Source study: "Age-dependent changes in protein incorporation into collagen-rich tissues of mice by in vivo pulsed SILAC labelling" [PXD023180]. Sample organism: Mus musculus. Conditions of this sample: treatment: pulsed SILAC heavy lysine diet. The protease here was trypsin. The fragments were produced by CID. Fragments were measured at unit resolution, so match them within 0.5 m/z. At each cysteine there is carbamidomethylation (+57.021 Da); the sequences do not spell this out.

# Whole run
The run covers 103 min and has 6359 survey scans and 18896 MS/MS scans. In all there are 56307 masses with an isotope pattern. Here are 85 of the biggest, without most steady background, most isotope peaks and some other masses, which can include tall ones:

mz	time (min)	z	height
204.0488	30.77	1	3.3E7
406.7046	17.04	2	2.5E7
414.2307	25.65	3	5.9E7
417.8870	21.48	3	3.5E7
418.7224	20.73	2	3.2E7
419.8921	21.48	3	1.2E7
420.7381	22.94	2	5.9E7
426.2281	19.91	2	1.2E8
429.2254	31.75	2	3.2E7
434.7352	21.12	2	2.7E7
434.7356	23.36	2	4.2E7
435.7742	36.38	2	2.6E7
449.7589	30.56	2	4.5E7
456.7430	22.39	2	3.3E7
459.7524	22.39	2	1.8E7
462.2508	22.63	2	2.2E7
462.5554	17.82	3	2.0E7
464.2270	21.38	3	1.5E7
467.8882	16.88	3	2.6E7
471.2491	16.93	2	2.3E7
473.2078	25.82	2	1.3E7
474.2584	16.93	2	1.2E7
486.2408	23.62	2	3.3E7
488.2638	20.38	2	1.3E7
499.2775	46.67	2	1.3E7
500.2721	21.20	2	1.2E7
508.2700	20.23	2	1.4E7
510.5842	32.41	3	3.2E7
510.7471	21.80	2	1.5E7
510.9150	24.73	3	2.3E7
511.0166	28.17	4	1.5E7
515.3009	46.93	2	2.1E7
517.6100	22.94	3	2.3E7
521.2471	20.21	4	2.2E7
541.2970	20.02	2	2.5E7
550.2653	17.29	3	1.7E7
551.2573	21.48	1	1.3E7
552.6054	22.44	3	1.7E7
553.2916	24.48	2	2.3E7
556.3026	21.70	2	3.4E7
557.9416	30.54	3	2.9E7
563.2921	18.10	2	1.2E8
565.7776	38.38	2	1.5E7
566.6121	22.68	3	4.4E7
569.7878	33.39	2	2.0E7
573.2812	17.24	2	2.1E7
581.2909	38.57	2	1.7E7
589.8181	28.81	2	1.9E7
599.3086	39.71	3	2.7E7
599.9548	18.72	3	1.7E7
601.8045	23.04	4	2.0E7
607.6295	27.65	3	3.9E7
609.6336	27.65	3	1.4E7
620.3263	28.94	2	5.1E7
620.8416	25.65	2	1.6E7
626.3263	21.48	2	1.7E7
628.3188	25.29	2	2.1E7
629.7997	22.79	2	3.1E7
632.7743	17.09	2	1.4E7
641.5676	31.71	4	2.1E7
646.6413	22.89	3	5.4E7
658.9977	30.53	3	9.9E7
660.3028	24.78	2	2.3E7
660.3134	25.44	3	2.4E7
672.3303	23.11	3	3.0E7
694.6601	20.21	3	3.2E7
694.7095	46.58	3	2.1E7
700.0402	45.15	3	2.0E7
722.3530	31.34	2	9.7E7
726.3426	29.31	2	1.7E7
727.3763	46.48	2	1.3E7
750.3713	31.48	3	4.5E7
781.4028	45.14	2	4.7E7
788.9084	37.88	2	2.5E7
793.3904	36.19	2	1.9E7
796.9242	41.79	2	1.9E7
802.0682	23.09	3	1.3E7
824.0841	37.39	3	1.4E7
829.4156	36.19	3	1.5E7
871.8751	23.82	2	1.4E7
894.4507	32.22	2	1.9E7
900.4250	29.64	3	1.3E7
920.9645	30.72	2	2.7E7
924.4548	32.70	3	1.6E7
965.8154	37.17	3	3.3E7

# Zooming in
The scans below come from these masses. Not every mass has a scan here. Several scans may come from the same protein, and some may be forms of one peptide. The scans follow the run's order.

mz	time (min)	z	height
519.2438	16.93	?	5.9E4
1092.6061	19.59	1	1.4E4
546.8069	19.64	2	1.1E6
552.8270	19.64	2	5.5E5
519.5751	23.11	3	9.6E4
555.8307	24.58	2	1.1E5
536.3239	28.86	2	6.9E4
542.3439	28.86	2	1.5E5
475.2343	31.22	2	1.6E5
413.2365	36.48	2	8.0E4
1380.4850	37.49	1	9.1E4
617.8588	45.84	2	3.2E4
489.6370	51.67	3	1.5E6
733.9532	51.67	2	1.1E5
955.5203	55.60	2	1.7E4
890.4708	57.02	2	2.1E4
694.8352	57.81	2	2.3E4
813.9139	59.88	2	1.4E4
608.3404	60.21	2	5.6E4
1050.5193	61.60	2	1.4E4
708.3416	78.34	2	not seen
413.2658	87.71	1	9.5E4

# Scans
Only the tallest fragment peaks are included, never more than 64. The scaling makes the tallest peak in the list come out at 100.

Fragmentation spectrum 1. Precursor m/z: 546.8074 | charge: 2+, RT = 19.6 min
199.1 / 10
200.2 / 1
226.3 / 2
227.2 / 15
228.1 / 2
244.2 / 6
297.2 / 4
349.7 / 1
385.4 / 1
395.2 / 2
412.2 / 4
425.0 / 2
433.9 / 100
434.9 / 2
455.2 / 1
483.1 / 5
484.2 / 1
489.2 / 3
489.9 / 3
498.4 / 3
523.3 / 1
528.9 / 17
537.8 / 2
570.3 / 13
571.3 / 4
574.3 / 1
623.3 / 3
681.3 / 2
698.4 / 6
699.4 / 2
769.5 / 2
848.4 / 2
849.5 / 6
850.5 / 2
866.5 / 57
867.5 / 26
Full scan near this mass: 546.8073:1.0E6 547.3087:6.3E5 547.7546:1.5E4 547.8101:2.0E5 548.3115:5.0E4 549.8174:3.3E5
Matched peaks: 199.1 (a2); 226.3 (y2-H2O); 227.2 (b2 or y2-NH3); 244.2 (y2); 297.2 (y3-H2O); 412.2 (y4); 433.9 (y9²⁺); 489.2 (y10-H2O²⁺); 498.4 (y10²⁺); 523.3 (b5); 570.3 (y6); 571.3 (y6 M+1); 681.3 (b7); 698.4 (y7); 699.4 (y7 M+1); 769.5 (y8); 848.4 (y9-H2O); 866.5 (y9); 867.5 (y9 M+1)
Possible peptides: {"PEPAKSAPAPK": 0.99}

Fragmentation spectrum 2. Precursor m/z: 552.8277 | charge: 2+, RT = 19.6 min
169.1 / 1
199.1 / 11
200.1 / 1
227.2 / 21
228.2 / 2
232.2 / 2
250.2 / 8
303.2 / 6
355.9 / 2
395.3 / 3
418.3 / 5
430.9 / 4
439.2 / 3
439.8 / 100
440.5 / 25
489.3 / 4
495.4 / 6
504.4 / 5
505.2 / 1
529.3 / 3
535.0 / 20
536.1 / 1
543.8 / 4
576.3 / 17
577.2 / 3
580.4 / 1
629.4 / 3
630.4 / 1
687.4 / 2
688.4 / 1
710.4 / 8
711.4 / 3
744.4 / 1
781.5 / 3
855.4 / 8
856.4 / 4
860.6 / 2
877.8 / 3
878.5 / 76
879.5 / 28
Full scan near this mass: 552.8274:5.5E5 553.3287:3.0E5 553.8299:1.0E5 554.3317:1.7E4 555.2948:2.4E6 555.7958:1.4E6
Relative to scan 1, this peptide measures about 12.04 Da heavier. Shifted by that mass, divided by the ion's charge: scan 1's y7 to 710.4, y8 to 781.5, y9 to 878.5, y9²⁺ to 439.8, y10²⁺ to 504.4.
Matched peaks: 199.1 (a2); 227.2 (b2); 232.2 (y2-H2O); 250.2 (y2); 303.2 (y3-H2O); 355.9 (y7²⁺); 395.3 (b4); 418.3 (y4); 439.8 (y9²⁺); 489.3 (y5); 504.4 (y10²⁺); 529.3 (b5); 543.8 (p-H2O²⁺); 576.3 (y6); 577.2 (y6 M+1); 687.4 (b7); 688.4 (b7 M+1); 710.4 (y7); 711.4 (y7 M+1); 781.5 (y8); 855.4 (b9); 856.4 (b9 M+1); 860.6 (y9-H2O); 878.5 (y9); 879.5 (y9 M+1)
Possible peptides: {"PEPAK[Label:13C(6)]SAPAPK[Label:13C(6)]": 0.99}

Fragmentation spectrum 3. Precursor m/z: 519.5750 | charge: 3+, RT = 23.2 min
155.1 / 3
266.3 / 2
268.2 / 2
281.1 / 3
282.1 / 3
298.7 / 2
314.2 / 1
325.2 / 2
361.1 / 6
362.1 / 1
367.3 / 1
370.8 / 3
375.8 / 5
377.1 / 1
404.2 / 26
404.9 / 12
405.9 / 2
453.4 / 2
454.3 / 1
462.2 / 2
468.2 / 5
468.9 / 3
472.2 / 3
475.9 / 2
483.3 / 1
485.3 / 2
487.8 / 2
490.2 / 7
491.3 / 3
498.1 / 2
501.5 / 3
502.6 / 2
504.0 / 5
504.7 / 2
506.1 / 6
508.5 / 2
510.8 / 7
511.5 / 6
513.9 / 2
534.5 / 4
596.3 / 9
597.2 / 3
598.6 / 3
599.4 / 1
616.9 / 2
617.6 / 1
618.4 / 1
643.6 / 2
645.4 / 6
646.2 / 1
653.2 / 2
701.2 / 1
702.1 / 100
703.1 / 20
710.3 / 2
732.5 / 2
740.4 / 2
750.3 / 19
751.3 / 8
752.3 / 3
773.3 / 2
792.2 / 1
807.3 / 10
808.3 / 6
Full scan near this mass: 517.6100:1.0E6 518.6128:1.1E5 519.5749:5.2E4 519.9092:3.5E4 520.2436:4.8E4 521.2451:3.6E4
Matched peaks: 361.1 (b3); 362.1 (b3 M+1); 404.2 (y7²⁺ or b7²⁺); 472.2 (b4-H2O); 490.2 (b4); 750.3 (y6 or b6); 807.3 (y7 or b7)
Possible peptides: {"CISEIFGTMLDDR": 0.95}

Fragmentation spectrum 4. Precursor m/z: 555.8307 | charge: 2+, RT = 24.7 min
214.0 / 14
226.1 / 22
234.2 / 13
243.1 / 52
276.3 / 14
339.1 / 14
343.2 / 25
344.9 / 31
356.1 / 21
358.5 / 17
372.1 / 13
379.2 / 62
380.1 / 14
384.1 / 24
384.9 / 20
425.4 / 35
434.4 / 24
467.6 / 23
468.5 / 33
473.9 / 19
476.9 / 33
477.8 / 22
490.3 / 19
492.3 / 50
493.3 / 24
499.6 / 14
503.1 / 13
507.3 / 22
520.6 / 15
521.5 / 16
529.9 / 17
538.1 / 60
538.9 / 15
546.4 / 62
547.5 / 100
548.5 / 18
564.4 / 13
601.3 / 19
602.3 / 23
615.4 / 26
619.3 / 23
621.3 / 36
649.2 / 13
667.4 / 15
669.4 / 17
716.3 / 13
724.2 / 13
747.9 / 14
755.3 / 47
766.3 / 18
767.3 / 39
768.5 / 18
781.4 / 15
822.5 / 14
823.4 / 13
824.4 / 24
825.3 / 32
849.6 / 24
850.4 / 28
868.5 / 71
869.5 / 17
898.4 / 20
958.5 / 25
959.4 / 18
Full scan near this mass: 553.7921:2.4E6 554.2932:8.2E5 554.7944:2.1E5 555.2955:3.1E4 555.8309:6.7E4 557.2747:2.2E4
Matched peaks: 226.1 (b2-NH3); 243.1 (b2); 339.1 (b3-NH3); 356.1 (b3); 379.2 (y3); 380.1 (y3 M+1); 490.3 (b4); 492.3 (y4); 546.4 (p-H2O²⁺); 601.3 (b5-H2O); 602.3 (b5-NH3); 619.3 (b5); 621.3 (y5); 755.3 (y6); 868.5 (y7); 869.5 (y7 M+1); 958.5 (b8); 959.4 (b8 M+1)
Possible peptides: {"NQLK[Label:13C(6)]ELPEK[Label:13C(6)]": 0.99}

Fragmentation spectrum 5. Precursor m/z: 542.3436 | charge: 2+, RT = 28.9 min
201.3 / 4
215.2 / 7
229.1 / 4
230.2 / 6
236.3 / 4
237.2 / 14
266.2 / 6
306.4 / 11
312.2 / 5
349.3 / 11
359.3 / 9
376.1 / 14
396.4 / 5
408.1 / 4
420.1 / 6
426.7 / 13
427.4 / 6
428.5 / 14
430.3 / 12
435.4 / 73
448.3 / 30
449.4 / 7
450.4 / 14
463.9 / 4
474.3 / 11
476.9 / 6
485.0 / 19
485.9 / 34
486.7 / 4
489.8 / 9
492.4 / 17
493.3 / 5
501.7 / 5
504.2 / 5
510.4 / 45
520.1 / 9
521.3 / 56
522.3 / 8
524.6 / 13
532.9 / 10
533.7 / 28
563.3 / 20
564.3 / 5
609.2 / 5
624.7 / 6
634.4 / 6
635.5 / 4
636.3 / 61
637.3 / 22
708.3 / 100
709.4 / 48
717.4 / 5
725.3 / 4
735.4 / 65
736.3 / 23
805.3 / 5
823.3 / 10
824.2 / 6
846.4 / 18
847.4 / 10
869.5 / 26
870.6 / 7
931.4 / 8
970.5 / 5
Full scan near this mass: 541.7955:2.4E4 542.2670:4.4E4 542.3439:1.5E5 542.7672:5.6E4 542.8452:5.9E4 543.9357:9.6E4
Matched peaks: 215.2 (b2); 266.2 (y2); 349.3 (b3); 359.3 (y7-H2O²⁺); 430.3 (b4-H2O); 435.4 (y8²⁺); 448.3 (b4); 449.4 (b4 M+1); 450.4 (y4); 485.9 (y9²⁺); 504.2 (y5-NH3); 521.3 (y5); 522.3 (y5 M+1); 563.3 (b5); 564.3 (b5 M+1); 634.4 (b6); 636.3 (y6); 637.3 (y6 M+1); 717.4 (y7-H2O); 735.4 (y7); 736.3 (y7 M+1); 869.5 (y8); 870.6 (y8 M+1); 931.4 (b9); 970.5 (y9)
Possible peptides: {"ITK[Label:13C(6)]VDAPSLK[Label:13C(6)]": 0.99}

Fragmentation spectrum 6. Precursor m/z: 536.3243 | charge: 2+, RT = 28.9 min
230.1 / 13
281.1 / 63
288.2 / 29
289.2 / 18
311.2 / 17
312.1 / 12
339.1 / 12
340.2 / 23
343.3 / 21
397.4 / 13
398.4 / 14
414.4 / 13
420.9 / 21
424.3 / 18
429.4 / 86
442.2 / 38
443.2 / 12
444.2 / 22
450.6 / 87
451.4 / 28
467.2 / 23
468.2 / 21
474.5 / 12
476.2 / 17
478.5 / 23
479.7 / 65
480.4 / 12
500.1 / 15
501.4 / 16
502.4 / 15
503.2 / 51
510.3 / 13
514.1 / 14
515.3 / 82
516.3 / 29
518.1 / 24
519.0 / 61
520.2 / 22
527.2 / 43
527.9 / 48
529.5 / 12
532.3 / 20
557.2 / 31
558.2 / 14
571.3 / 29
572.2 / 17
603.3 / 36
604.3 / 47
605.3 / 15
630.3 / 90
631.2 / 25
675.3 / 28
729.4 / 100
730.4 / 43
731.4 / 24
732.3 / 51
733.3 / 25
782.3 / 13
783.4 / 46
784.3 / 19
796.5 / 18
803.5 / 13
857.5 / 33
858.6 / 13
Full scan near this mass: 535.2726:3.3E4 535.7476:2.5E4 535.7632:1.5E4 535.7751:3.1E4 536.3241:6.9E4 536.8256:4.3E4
Compared with scan 5, this peptide measures about 12.04 Da lighter. Shifted by that mass, divided by the ion's charge: that scan's y8 to 857.5, y8²⁺ to 429.4, y9²⁺ to 479.7.
Matched peaks: 343.3 (b3); 424.3 (b4-H2O); 429.4 (y8²⁺); 442.2 (b4); 443.2 (b4 M+1); 444.2 (y4); 479.7 (y9²⁺); 515.3 (y5); 516.3 (y5 M+1); 527.2 (p-H2O²⁺); 557.2 (b5); 558.2 (b5 M+1); 630.3 (y6); 631.2 (y6 M+1); 729.4 (y7); 730.4 (y7 M+1); 857.5 (y8); 858.6 (y8 M+1)
Possible peptides: {"ITKVDAPSLK": 0.99}

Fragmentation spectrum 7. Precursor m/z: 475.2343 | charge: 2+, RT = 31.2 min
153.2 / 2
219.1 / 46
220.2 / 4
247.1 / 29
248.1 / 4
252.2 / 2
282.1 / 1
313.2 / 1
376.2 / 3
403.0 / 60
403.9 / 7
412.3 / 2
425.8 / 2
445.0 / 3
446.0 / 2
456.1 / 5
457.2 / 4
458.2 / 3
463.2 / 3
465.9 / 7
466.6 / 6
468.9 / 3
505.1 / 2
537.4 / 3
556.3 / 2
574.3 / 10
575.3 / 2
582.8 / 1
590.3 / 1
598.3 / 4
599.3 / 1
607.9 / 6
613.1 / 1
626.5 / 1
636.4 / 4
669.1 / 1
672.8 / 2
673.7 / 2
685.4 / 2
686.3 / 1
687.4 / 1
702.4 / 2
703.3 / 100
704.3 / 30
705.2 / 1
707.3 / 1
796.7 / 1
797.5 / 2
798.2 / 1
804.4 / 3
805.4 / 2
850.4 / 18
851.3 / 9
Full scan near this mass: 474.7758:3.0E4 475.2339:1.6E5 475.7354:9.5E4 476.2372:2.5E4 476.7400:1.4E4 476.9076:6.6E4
Matched peaks: 219.1 (a2); 247.1 (b2); 376.2 (b3); 425.8 (y6²⁺); 574.3 (y4); 575.3 (y4 M+1); 703.3 (y5); 704.3 (y5 M+1); 850.4 (y6); 851.3 (y6 M+1)
Possible peptides: {"VFEEYEK[Label:13C(6)]": 0.99}

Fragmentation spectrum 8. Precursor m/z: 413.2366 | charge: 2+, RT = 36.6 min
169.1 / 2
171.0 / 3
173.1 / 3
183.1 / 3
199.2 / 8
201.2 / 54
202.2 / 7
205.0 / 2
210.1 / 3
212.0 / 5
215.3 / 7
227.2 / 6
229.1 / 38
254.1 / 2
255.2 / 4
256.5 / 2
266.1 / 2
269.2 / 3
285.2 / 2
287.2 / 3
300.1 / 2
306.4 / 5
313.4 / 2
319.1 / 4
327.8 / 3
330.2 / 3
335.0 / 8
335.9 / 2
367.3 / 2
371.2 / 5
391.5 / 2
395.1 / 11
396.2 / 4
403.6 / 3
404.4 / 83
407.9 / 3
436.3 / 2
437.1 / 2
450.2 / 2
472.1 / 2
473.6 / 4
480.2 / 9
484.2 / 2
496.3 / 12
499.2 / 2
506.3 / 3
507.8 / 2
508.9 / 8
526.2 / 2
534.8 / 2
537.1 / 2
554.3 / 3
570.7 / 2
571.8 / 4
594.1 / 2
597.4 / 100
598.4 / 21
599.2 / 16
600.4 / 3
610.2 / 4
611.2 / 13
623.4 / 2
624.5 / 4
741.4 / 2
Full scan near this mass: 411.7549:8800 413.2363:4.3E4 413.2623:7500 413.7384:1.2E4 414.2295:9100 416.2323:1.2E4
Matched peaks: 201.2 (a2); 229.1 (b2); 330.2 (b3); 367.3 (y3); 404.4 (p-H2O²⁺); 496.3 (y4); 597.4 (y5); 598.4 (y5 M+1)
Possible peptides: {"DLTETLK[Label:13C(6)]": 0.85}

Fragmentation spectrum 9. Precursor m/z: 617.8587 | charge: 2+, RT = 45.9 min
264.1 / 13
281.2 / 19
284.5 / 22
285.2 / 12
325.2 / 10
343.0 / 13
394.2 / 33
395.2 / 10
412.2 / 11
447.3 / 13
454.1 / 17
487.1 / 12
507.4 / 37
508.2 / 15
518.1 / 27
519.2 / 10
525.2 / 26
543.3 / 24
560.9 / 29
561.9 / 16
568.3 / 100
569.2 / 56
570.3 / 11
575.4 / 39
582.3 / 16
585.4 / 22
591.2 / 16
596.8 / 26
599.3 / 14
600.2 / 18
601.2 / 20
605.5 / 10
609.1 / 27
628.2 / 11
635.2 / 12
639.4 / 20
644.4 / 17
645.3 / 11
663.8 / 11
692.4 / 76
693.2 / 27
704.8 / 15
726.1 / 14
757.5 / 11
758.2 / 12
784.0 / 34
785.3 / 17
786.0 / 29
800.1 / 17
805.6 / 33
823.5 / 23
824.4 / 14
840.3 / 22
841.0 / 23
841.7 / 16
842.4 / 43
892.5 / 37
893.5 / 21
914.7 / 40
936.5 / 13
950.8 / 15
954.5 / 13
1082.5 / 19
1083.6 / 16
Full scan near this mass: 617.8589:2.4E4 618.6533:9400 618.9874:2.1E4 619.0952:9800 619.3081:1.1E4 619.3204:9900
Matched peaks: 281.2 (y2); 325.2 (b4-H2O); 394.2 (y3); 395.2 (y3 M+1); 412.2 (b5-H2O); 507.4 (y4); 508.2 (y4 M+1); 525.2 (b6-H2O); 543.3 (b6); 582.3 (b7-H2O); 600.2 (b7); 609.1 (p-H2O²⁺); 692.4 (y6); 805.6 (y7); 823.5 (b9-H2O); 892.5 (y8); 893.5 (y8 M+1); 936.5 (b10-H2O); 954.5 (b10); 1082.5 (b11); 1083.6 (b11 M+1)
Possible peptides: {"EAAASLGQILQK[Label:13C(6)]": 0.99}

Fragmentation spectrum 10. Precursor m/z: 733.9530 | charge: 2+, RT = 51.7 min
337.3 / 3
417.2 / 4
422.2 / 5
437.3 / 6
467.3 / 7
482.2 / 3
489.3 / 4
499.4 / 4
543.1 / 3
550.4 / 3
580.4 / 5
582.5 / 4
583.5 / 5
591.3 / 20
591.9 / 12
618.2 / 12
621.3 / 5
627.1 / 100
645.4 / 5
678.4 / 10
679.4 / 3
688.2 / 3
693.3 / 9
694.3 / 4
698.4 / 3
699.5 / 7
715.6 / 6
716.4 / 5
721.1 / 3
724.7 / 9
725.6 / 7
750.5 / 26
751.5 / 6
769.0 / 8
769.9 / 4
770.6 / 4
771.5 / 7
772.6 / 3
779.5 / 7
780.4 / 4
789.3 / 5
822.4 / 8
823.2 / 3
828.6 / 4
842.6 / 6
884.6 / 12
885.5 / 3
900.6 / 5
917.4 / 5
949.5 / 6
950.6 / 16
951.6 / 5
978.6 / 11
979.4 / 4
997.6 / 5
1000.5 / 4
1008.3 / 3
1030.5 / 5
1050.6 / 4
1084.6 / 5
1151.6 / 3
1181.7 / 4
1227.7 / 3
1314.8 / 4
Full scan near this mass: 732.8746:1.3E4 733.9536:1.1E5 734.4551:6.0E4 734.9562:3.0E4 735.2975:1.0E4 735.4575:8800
Matched peaks: 467.3 (y4); 580.4 (y5); 583.5 (b6); 591.3 (y11²⁺); 618.2 (y12-H2O²⁺); 627.1 (y12²⁺); 693.3 (y6); 694.3 (y6 M+1); 699.5 (b7-H2O); 724.7 (p-H2O²⁺); 750.5 (y7); 751.5 (y7 M+1); 884.6 (y8); 885.5 (y8 M+1); 997.6 (y9); 1000.5 (b10); 1084.6 (y10); 1181.7 (y11); 1227.7 (b12); 1314.8 (b13)
Possible peptides: {"VDAPSLK[Label:13C(6)]GLINLSK[Label:13C(6)]": 0.99}

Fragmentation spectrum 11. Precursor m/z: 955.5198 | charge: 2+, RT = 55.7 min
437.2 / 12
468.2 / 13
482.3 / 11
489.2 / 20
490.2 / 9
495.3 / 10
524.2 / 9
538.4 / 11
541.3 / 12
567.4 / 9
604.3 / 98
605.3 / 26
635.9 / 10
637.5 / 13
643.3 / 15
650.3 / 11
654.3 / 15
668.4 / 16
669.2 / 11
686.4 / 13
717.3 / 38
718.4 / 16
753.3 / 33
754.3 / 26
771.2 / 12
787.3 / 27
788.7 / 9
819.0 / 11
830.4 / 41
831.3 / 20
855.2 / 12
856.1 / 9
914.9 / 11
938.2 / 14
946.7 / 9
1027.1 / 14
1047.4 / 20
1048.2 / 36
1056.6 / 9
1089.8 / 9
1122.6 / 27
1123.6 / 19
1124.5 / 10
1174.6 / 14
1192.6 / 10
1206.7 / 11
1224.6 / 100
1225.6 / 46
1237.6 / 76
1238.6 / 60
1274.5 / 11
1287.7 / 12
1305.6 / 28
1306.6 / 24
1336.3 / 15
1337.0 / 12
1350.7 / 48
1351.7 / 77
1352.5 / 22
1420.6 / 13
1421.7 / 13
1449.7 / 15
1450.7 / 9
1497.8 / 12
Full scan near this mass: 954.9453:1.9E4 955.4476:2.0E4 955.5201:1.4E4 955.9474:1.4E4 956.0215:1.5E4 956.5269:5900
Matched peaks: 482.3 (b5-H2O); 643.3 (y6); 668.4 (b7-H2O); 686.4 (b7); 946.7 (p-H2O²⁺); 1056.6 (y11); 1206.7 (y13-H2O); 1224.6 (y13); 1225.6 (y13 M+1); 1497.8 (y16)
Possible peptides: {"ELGLSSVPASGGLVGVYNGK[Label:13C(6)]": 0.50}

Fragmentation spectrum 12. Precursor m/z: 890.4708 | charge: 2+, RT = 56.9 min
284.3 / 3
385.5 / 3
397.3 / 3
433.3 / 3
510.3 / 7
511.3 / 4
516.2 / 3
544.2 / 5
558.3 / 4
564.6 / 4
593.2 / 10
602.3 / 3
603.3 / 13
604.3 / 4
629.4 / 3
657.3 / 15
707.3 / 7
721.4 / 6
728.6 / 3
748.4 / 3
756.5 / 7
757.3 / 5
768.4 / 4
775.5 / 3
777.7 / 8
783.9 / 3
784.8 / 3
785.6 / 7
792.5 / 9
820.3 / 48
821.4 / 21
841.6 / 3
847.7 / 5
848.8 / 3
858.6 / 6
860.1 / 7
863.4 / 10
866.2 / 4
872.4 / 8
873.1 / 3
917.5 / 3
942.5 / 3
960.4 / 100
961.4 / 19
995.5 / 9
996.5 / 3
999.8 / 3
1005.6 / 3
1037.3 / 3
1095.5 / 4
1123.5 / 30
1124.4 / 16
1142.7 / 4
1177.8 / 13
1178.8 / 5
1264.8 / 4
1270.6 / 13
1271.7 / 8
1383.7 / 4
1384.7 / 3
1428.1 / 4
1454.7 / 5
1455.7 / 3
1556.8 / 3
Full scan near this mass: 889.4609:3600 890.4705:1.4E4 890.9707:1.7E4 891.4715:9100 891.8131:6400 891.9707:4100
Matched peaks: 397.3 (b4); 510.3 (b5); 516.2 (y4); 603.3 (y5); 604.3 (y5 M+1); 629.4 (a6); 657.3 (b6); 748.4 (y6-H2O); 777.7 (y13²⁺); 792.5 (a7); 820.3 (b7); 821.4 (b7 M+1); 863.4 (y7); 917.5 (b8); 942.5 (y8-H2O); 960.4 (y8); 961.4 (y8 M+1); 1123.5 (y9); 1124.4 (y9 M+1); 1177.8 (b10); 1178.8 (b10 M+1); 1270.6 (y10); 1271.7 (y10 M+1); 1383.7 (y11); 1384.7 (y11 M+1); 1454.7 (y12); 1455.7 (y12 M+1); 1556.8 (b13)
Possible peptides: {"LIVALM[Oxidation]YPPYSYEAK[Label:13C(6)]": 0.99}

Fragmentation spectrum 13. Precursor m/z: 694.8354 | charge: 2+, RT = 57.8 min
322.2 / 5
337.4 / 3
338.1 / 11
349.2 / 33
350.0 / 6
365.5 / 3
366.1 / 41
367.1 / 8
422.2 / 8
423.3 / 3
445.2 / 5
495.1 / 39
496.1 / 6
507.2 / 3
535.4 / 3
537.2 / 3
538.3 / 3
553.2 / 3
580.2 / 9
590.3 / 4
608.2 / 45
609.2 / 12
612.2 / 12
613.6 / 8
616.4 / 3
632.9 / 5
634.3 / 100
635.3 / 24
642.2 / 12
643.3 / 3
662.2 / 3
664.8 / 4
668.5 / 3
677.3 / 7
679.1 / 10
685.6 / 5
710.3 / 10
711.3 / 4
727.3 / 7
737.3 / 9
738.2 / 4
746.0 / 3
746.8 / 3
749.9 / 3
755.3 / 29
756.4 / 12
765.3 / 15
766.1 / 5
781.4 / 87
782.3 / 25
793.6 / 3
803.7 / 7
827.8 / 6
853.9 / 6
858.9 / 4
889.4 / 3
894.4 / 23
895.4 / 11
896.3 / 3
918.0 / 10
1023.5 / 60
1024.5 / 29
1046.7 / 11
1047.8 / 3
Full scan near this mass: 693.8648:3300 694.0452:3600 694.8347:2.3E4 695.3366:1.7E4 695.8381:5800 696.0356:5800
Matched peaks: 322.2 (y2); 338.1 (a2); 366.1 (b2); 367.1 (b2 M+1); 495.1 (b3); 496.1 (b3 M+1); 537.2 (y4); 580.2 (a4); 590.3 (b4-H2O); 608.2 (b4); 609.2 (b4 M+1); 634.3 (y5); 635.3 (y5 M+1); 737.3 (b5-H2O); 738.2 (b5-H2O M+1); 755.3 (b5); 756.4 (b5 M+1); 781.4 (y6); 782.3 (y6 M+1); 894.4 (y7); 895.4 (y7 M+1); 1023.5 (y8); 1024.5 (y8 M+1)
Possible peptides: {"YW[Oxidation]EIFPNTFR": 0.90}

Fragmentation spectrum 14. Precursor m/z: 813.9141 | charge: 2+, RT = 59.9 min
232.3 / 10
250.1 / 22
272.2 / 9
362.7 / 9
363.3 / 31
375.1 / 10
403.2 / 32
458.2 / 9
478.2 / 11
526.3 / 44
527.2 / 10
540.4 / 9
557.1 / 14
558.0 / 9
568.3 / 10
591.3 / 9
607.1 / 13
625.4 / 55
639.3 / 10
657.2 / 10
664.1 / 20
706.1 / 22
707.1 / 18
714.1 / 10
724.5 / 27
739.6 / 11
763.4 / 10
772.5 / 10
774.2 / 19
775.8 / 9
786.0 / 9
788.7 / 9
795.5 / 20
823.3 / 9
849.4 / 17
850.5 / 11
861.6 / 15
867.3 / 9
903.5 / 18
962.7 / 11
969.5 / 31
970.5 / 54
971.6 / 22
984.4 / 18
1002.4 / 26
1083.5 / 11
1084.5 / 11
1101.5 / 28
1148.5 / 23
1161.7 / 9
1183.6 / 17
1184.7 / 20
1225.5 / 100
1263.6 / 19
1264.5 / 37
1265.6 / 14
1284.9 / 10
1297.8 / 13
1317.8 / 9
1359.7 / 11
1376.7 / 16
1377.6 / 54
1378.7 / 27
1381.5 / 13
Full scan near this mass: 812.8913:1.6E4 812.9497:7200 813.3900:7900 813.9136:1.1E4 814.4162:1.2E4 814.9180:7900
Matched peaks: 250.1 (y2); 363.3 (y3); 526.3 (y4); 527.2 (y4 M+1); 625.4 (y5); 706.1 (y12²⁺); 724.5 (y6); 903.5 (b8); 984.4 (b9-H2O); 1002.4 (b9); 1083.5 (b10-H2O); 1101.5 (b10); 1264.5 (b11); 1265.6 (b11 M+1); 1297.8 (y11); 1359.7 (b12-H2O); 1377.6 (b12); 1378.7 (b12 M+1)
Possible peptides: {"DTLDEDDVVVYIPK[Label:13C(6)]": 0.99}

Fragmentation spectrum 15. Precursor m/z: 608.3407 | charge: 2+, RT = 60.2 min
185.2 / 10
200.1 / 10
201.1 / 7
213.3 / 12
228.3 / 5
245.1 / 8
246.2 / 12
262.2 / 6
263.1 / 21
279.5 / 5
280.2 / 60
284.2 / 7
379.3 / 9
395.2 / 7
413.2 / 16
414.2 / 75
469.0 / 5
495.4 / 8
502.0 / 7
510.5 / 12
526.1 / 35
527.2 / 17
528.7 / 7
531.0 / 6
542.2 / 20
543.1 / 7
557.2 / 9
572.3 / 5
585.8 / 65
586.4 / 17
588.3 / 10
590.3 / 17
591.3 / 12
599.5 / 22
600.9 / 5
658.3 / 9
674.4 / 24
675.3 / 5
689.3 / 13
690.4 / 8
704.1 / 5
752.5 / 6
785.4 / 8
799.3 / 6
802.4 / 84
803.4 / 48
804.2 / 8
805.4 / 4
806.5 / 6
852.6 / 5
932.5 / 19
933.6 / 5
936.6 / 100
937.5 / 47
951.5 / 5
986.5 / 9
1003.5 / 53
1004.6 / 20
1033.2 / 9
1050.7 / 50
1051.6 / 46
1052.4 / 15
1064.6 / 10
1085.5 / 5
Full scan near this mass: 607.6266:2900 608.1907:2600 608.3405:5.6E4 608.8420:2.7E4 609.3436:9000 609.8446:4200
Matched peaks: 185.2 (a2); 213.3 (b2); 262.2 (y2-H2O); 263.1 (y2-NH3); 280.2 (y2); 284.2 (b3); 395.2 (b4-H2O); 413.2 (b4); 414.2 (y3); 526.1 (b9²⁺); 542.2 (b5); 543.1 (b5 M+1); 599.5 (p-H2O²⁺); 674.4 (y5); 675.3 (y5 M+1); 689.3 (b6); 802.4 (b7); 803.4 (y6); 932.5 (y7); 933.6 (y7 M+1); 936.6 (b8); 937.5 (b8 M+1); 986.5 (y8-NH3); 1003.5 (y8); 1004.6 (y8 M+1); 1050.7 (b9); 1085.5 (y9-NH3)
Possible peptides: {"IVAEEFLK[Label:13C(6)]NF": 0.99}

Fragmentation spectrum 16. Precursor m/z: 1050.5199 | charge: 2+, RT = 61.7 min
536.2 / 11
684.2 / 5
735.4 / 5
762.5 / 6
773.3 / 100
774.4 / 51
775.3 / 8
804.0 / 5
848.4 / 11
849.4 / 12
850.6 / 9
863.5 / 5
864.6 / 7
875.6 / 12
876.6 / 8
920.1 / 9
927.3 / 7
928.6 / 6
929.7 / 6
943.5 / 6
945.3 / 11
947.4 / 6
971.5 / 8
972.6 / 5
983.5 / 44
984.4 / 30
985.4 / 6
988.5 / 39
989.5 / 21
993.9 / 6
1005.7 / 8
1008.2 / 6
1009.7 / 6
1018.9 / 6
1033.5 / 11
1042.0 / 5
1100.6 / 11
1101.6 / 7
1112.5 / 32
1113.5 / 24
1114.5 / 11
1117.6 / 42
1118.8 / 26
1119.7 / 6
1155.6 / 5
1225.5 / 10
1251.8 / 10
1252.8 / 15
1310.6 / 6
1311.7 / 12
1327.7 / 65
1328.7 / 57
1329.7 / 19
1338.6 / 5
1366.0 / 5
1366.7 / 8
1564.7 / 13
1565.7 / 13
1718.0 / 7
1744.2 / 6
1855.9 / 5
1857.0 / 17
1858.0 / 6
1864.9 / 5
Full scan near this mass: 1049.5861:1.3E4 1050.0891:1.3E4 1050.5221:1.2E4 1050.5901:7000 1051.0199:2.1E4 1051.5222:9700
Matched peaks: 536.2 (b5); 762.5 (b7); 773.3 (y6); 774.4 (y6 M+1); 875.6 (b8); 876.6 (b8 M+1); 971.5 (b9-NH3); 972.6 (b9-NH3 M+1); 983.5 (y8); 984.4 (y8 M+1); 988.5 (b9); 989.5 (b9 M+1); 1100.6 (b10-NH3); 1101.6 (b10-NH3 M+1); 1112.5 (y9); 1113.5 (y9 M+1); 1117.6 (b10); 1118.8 (b10 M+1); 1225.5 (y10); 1310.6 (b12-NH3); 1327.7 (b12); 1328.7 (b12 M+1); 1338.6 (y11); 1564.7 (y13); 1565.7 (y13 M+1)
Possible peptides: {"TNGK[Label:13C(6)]EPELLEPIPYEFM[Oxidation]A": 0.65, "TNGK[Label:13C(6)]EPELLEPIP[Oxidation]YEFMA": 0.25}
The site of the modification is ambiguous.

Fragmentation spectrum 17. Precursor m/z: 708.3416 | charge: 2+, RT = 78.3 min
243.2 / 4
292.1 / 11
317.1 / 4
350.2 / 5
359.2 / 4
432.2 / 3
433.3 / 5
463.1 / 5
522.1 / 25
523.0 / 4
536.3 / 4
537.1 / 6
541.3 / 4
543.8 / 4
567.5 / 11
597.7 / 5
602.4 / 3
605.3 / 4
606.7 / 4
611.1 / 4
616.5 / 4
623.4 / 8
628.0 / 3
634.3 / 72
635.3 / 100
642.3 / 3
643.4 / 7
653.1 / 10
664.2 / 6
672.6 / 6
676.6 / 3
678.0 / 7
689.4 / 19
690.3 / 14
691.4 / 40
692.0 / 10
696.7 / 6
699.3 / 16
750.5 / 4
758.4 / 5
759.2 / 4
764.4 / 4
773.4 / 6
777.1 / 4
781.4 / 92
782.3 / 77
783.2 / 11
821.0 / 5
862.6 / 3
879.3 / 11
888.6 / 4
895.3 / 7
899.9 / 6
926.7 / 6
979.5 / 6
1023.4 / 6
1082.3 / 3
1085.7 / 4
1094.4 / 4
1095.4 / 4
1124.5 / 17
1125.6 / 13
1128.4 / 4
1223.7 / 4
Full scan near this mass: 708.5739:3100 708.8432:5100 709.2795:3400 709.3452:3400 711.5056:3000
Relative to scan 13, the neutral mass is about 27.01 Da heavier. Shared peaks include scan 13's y4, y5, y6 and y8. Moved by the same mass: scan 13's b3 to 522.1, b4 to 635.3.
Matched peaks: 522.1 (b3); 523.0 (b3 M+1); 537.1 (y4); 605.3 (y9²⁺); 634.3 (y5); 635.3 (b4); 699.3 (p-H2O²⁺); 781.4 (y6); 879.3 (b6); 1023.4 (y8); 1094.4 (b8)
Possible peptides: {"[Carbamyl]-YWEIFPNTFR": 0.90}

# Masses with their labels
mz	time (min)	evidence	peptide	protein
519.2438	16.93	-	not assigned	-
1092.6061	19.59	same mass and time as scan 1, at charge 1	PEPAKSAPAPK	H2bc4 (or a close relative)
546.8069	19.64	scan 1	PEPAKSAPAPK	H2bc4 (or a close relative)
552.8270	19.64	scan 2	PEPAK[Label:13C(6)]SAPAPK[Label:13C(6)]	H2bc4 (or a close relative)
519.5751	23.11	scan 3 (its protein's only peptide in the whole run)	CISEIFGTMLDDR	Adamts20 (rests on one peptide)
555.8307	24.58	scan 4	NQLK[Label:13C(6)]ELPEK[Label:13C(6)]	Dcn
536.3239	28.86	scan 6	ITKVDAPSLK	Dcn
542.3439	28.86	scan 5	ITK[Label:13C(6)]VDAPSLK[Label:13C(6)]	Dcn
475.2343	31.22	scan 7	VFEEYEK[Label:13C(6)]	Anxa8
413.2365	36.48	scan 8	DLTETLK[Label:13C(6)]	Anxa8
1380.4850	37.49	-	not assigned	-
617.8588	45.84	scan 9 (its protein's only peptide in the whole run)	EAAASLGQILQK[Label:13C(6)]	Sun2 (rests on one peptide)
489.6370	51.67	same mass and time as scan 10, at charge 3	VDAPSLK[Label:13C(6)]GLINLSK[Label:13C(6)]	Dcn
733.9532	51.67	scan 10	VDAPSLK[Label:13C(6)]GLINLSK[Label:13C(6)]	Dcn
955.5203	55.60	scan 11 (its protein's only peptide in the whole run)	ELGLSSVPASGGLVGVYNGK[Label:13C(6)] (only a guess)	Pcyox1, if the peptide is right (rests on one peptide)
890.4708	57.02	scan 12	LIVALM[Oxidation]YPPYSYEAK[Label:13C(6)]	Anxa8
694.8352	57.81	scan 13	YW[Oxidation]EIFPNTFR	Dcn
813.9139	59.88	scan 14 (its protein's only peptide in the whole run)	DTLDEDDVVVYIPK[Label:13C(6)]	Serpinb2 (rests on one peptide)
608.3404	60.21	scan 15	IVAEEFLK[Label:13C(6)]NF	Arpc4
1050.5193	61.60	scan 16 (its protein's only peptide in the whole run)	TNGK[Label:13C(6)]EPELLEPIPYEFM[Oxidation]A (site uncertain)	Rpl21 (rests on one peptide)
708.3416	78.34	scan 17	[Carbamyl]-YWEIFPNTFR	Dcn
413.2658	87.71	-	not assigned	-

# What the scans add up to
- Scans 4, 5, 6, 10, 13 and 17: 4 peptides of Decorin (Dcn, P28654). These scans cover residues 134-142, 228-244 and 331-340 of its 354 residues.
- Scans 7, 8 and 12: 3 peptides of Annexin A8 (Anxa8, O35640). These scans cover residues 70-76, 86-100 and 216-222 of its 327 residues.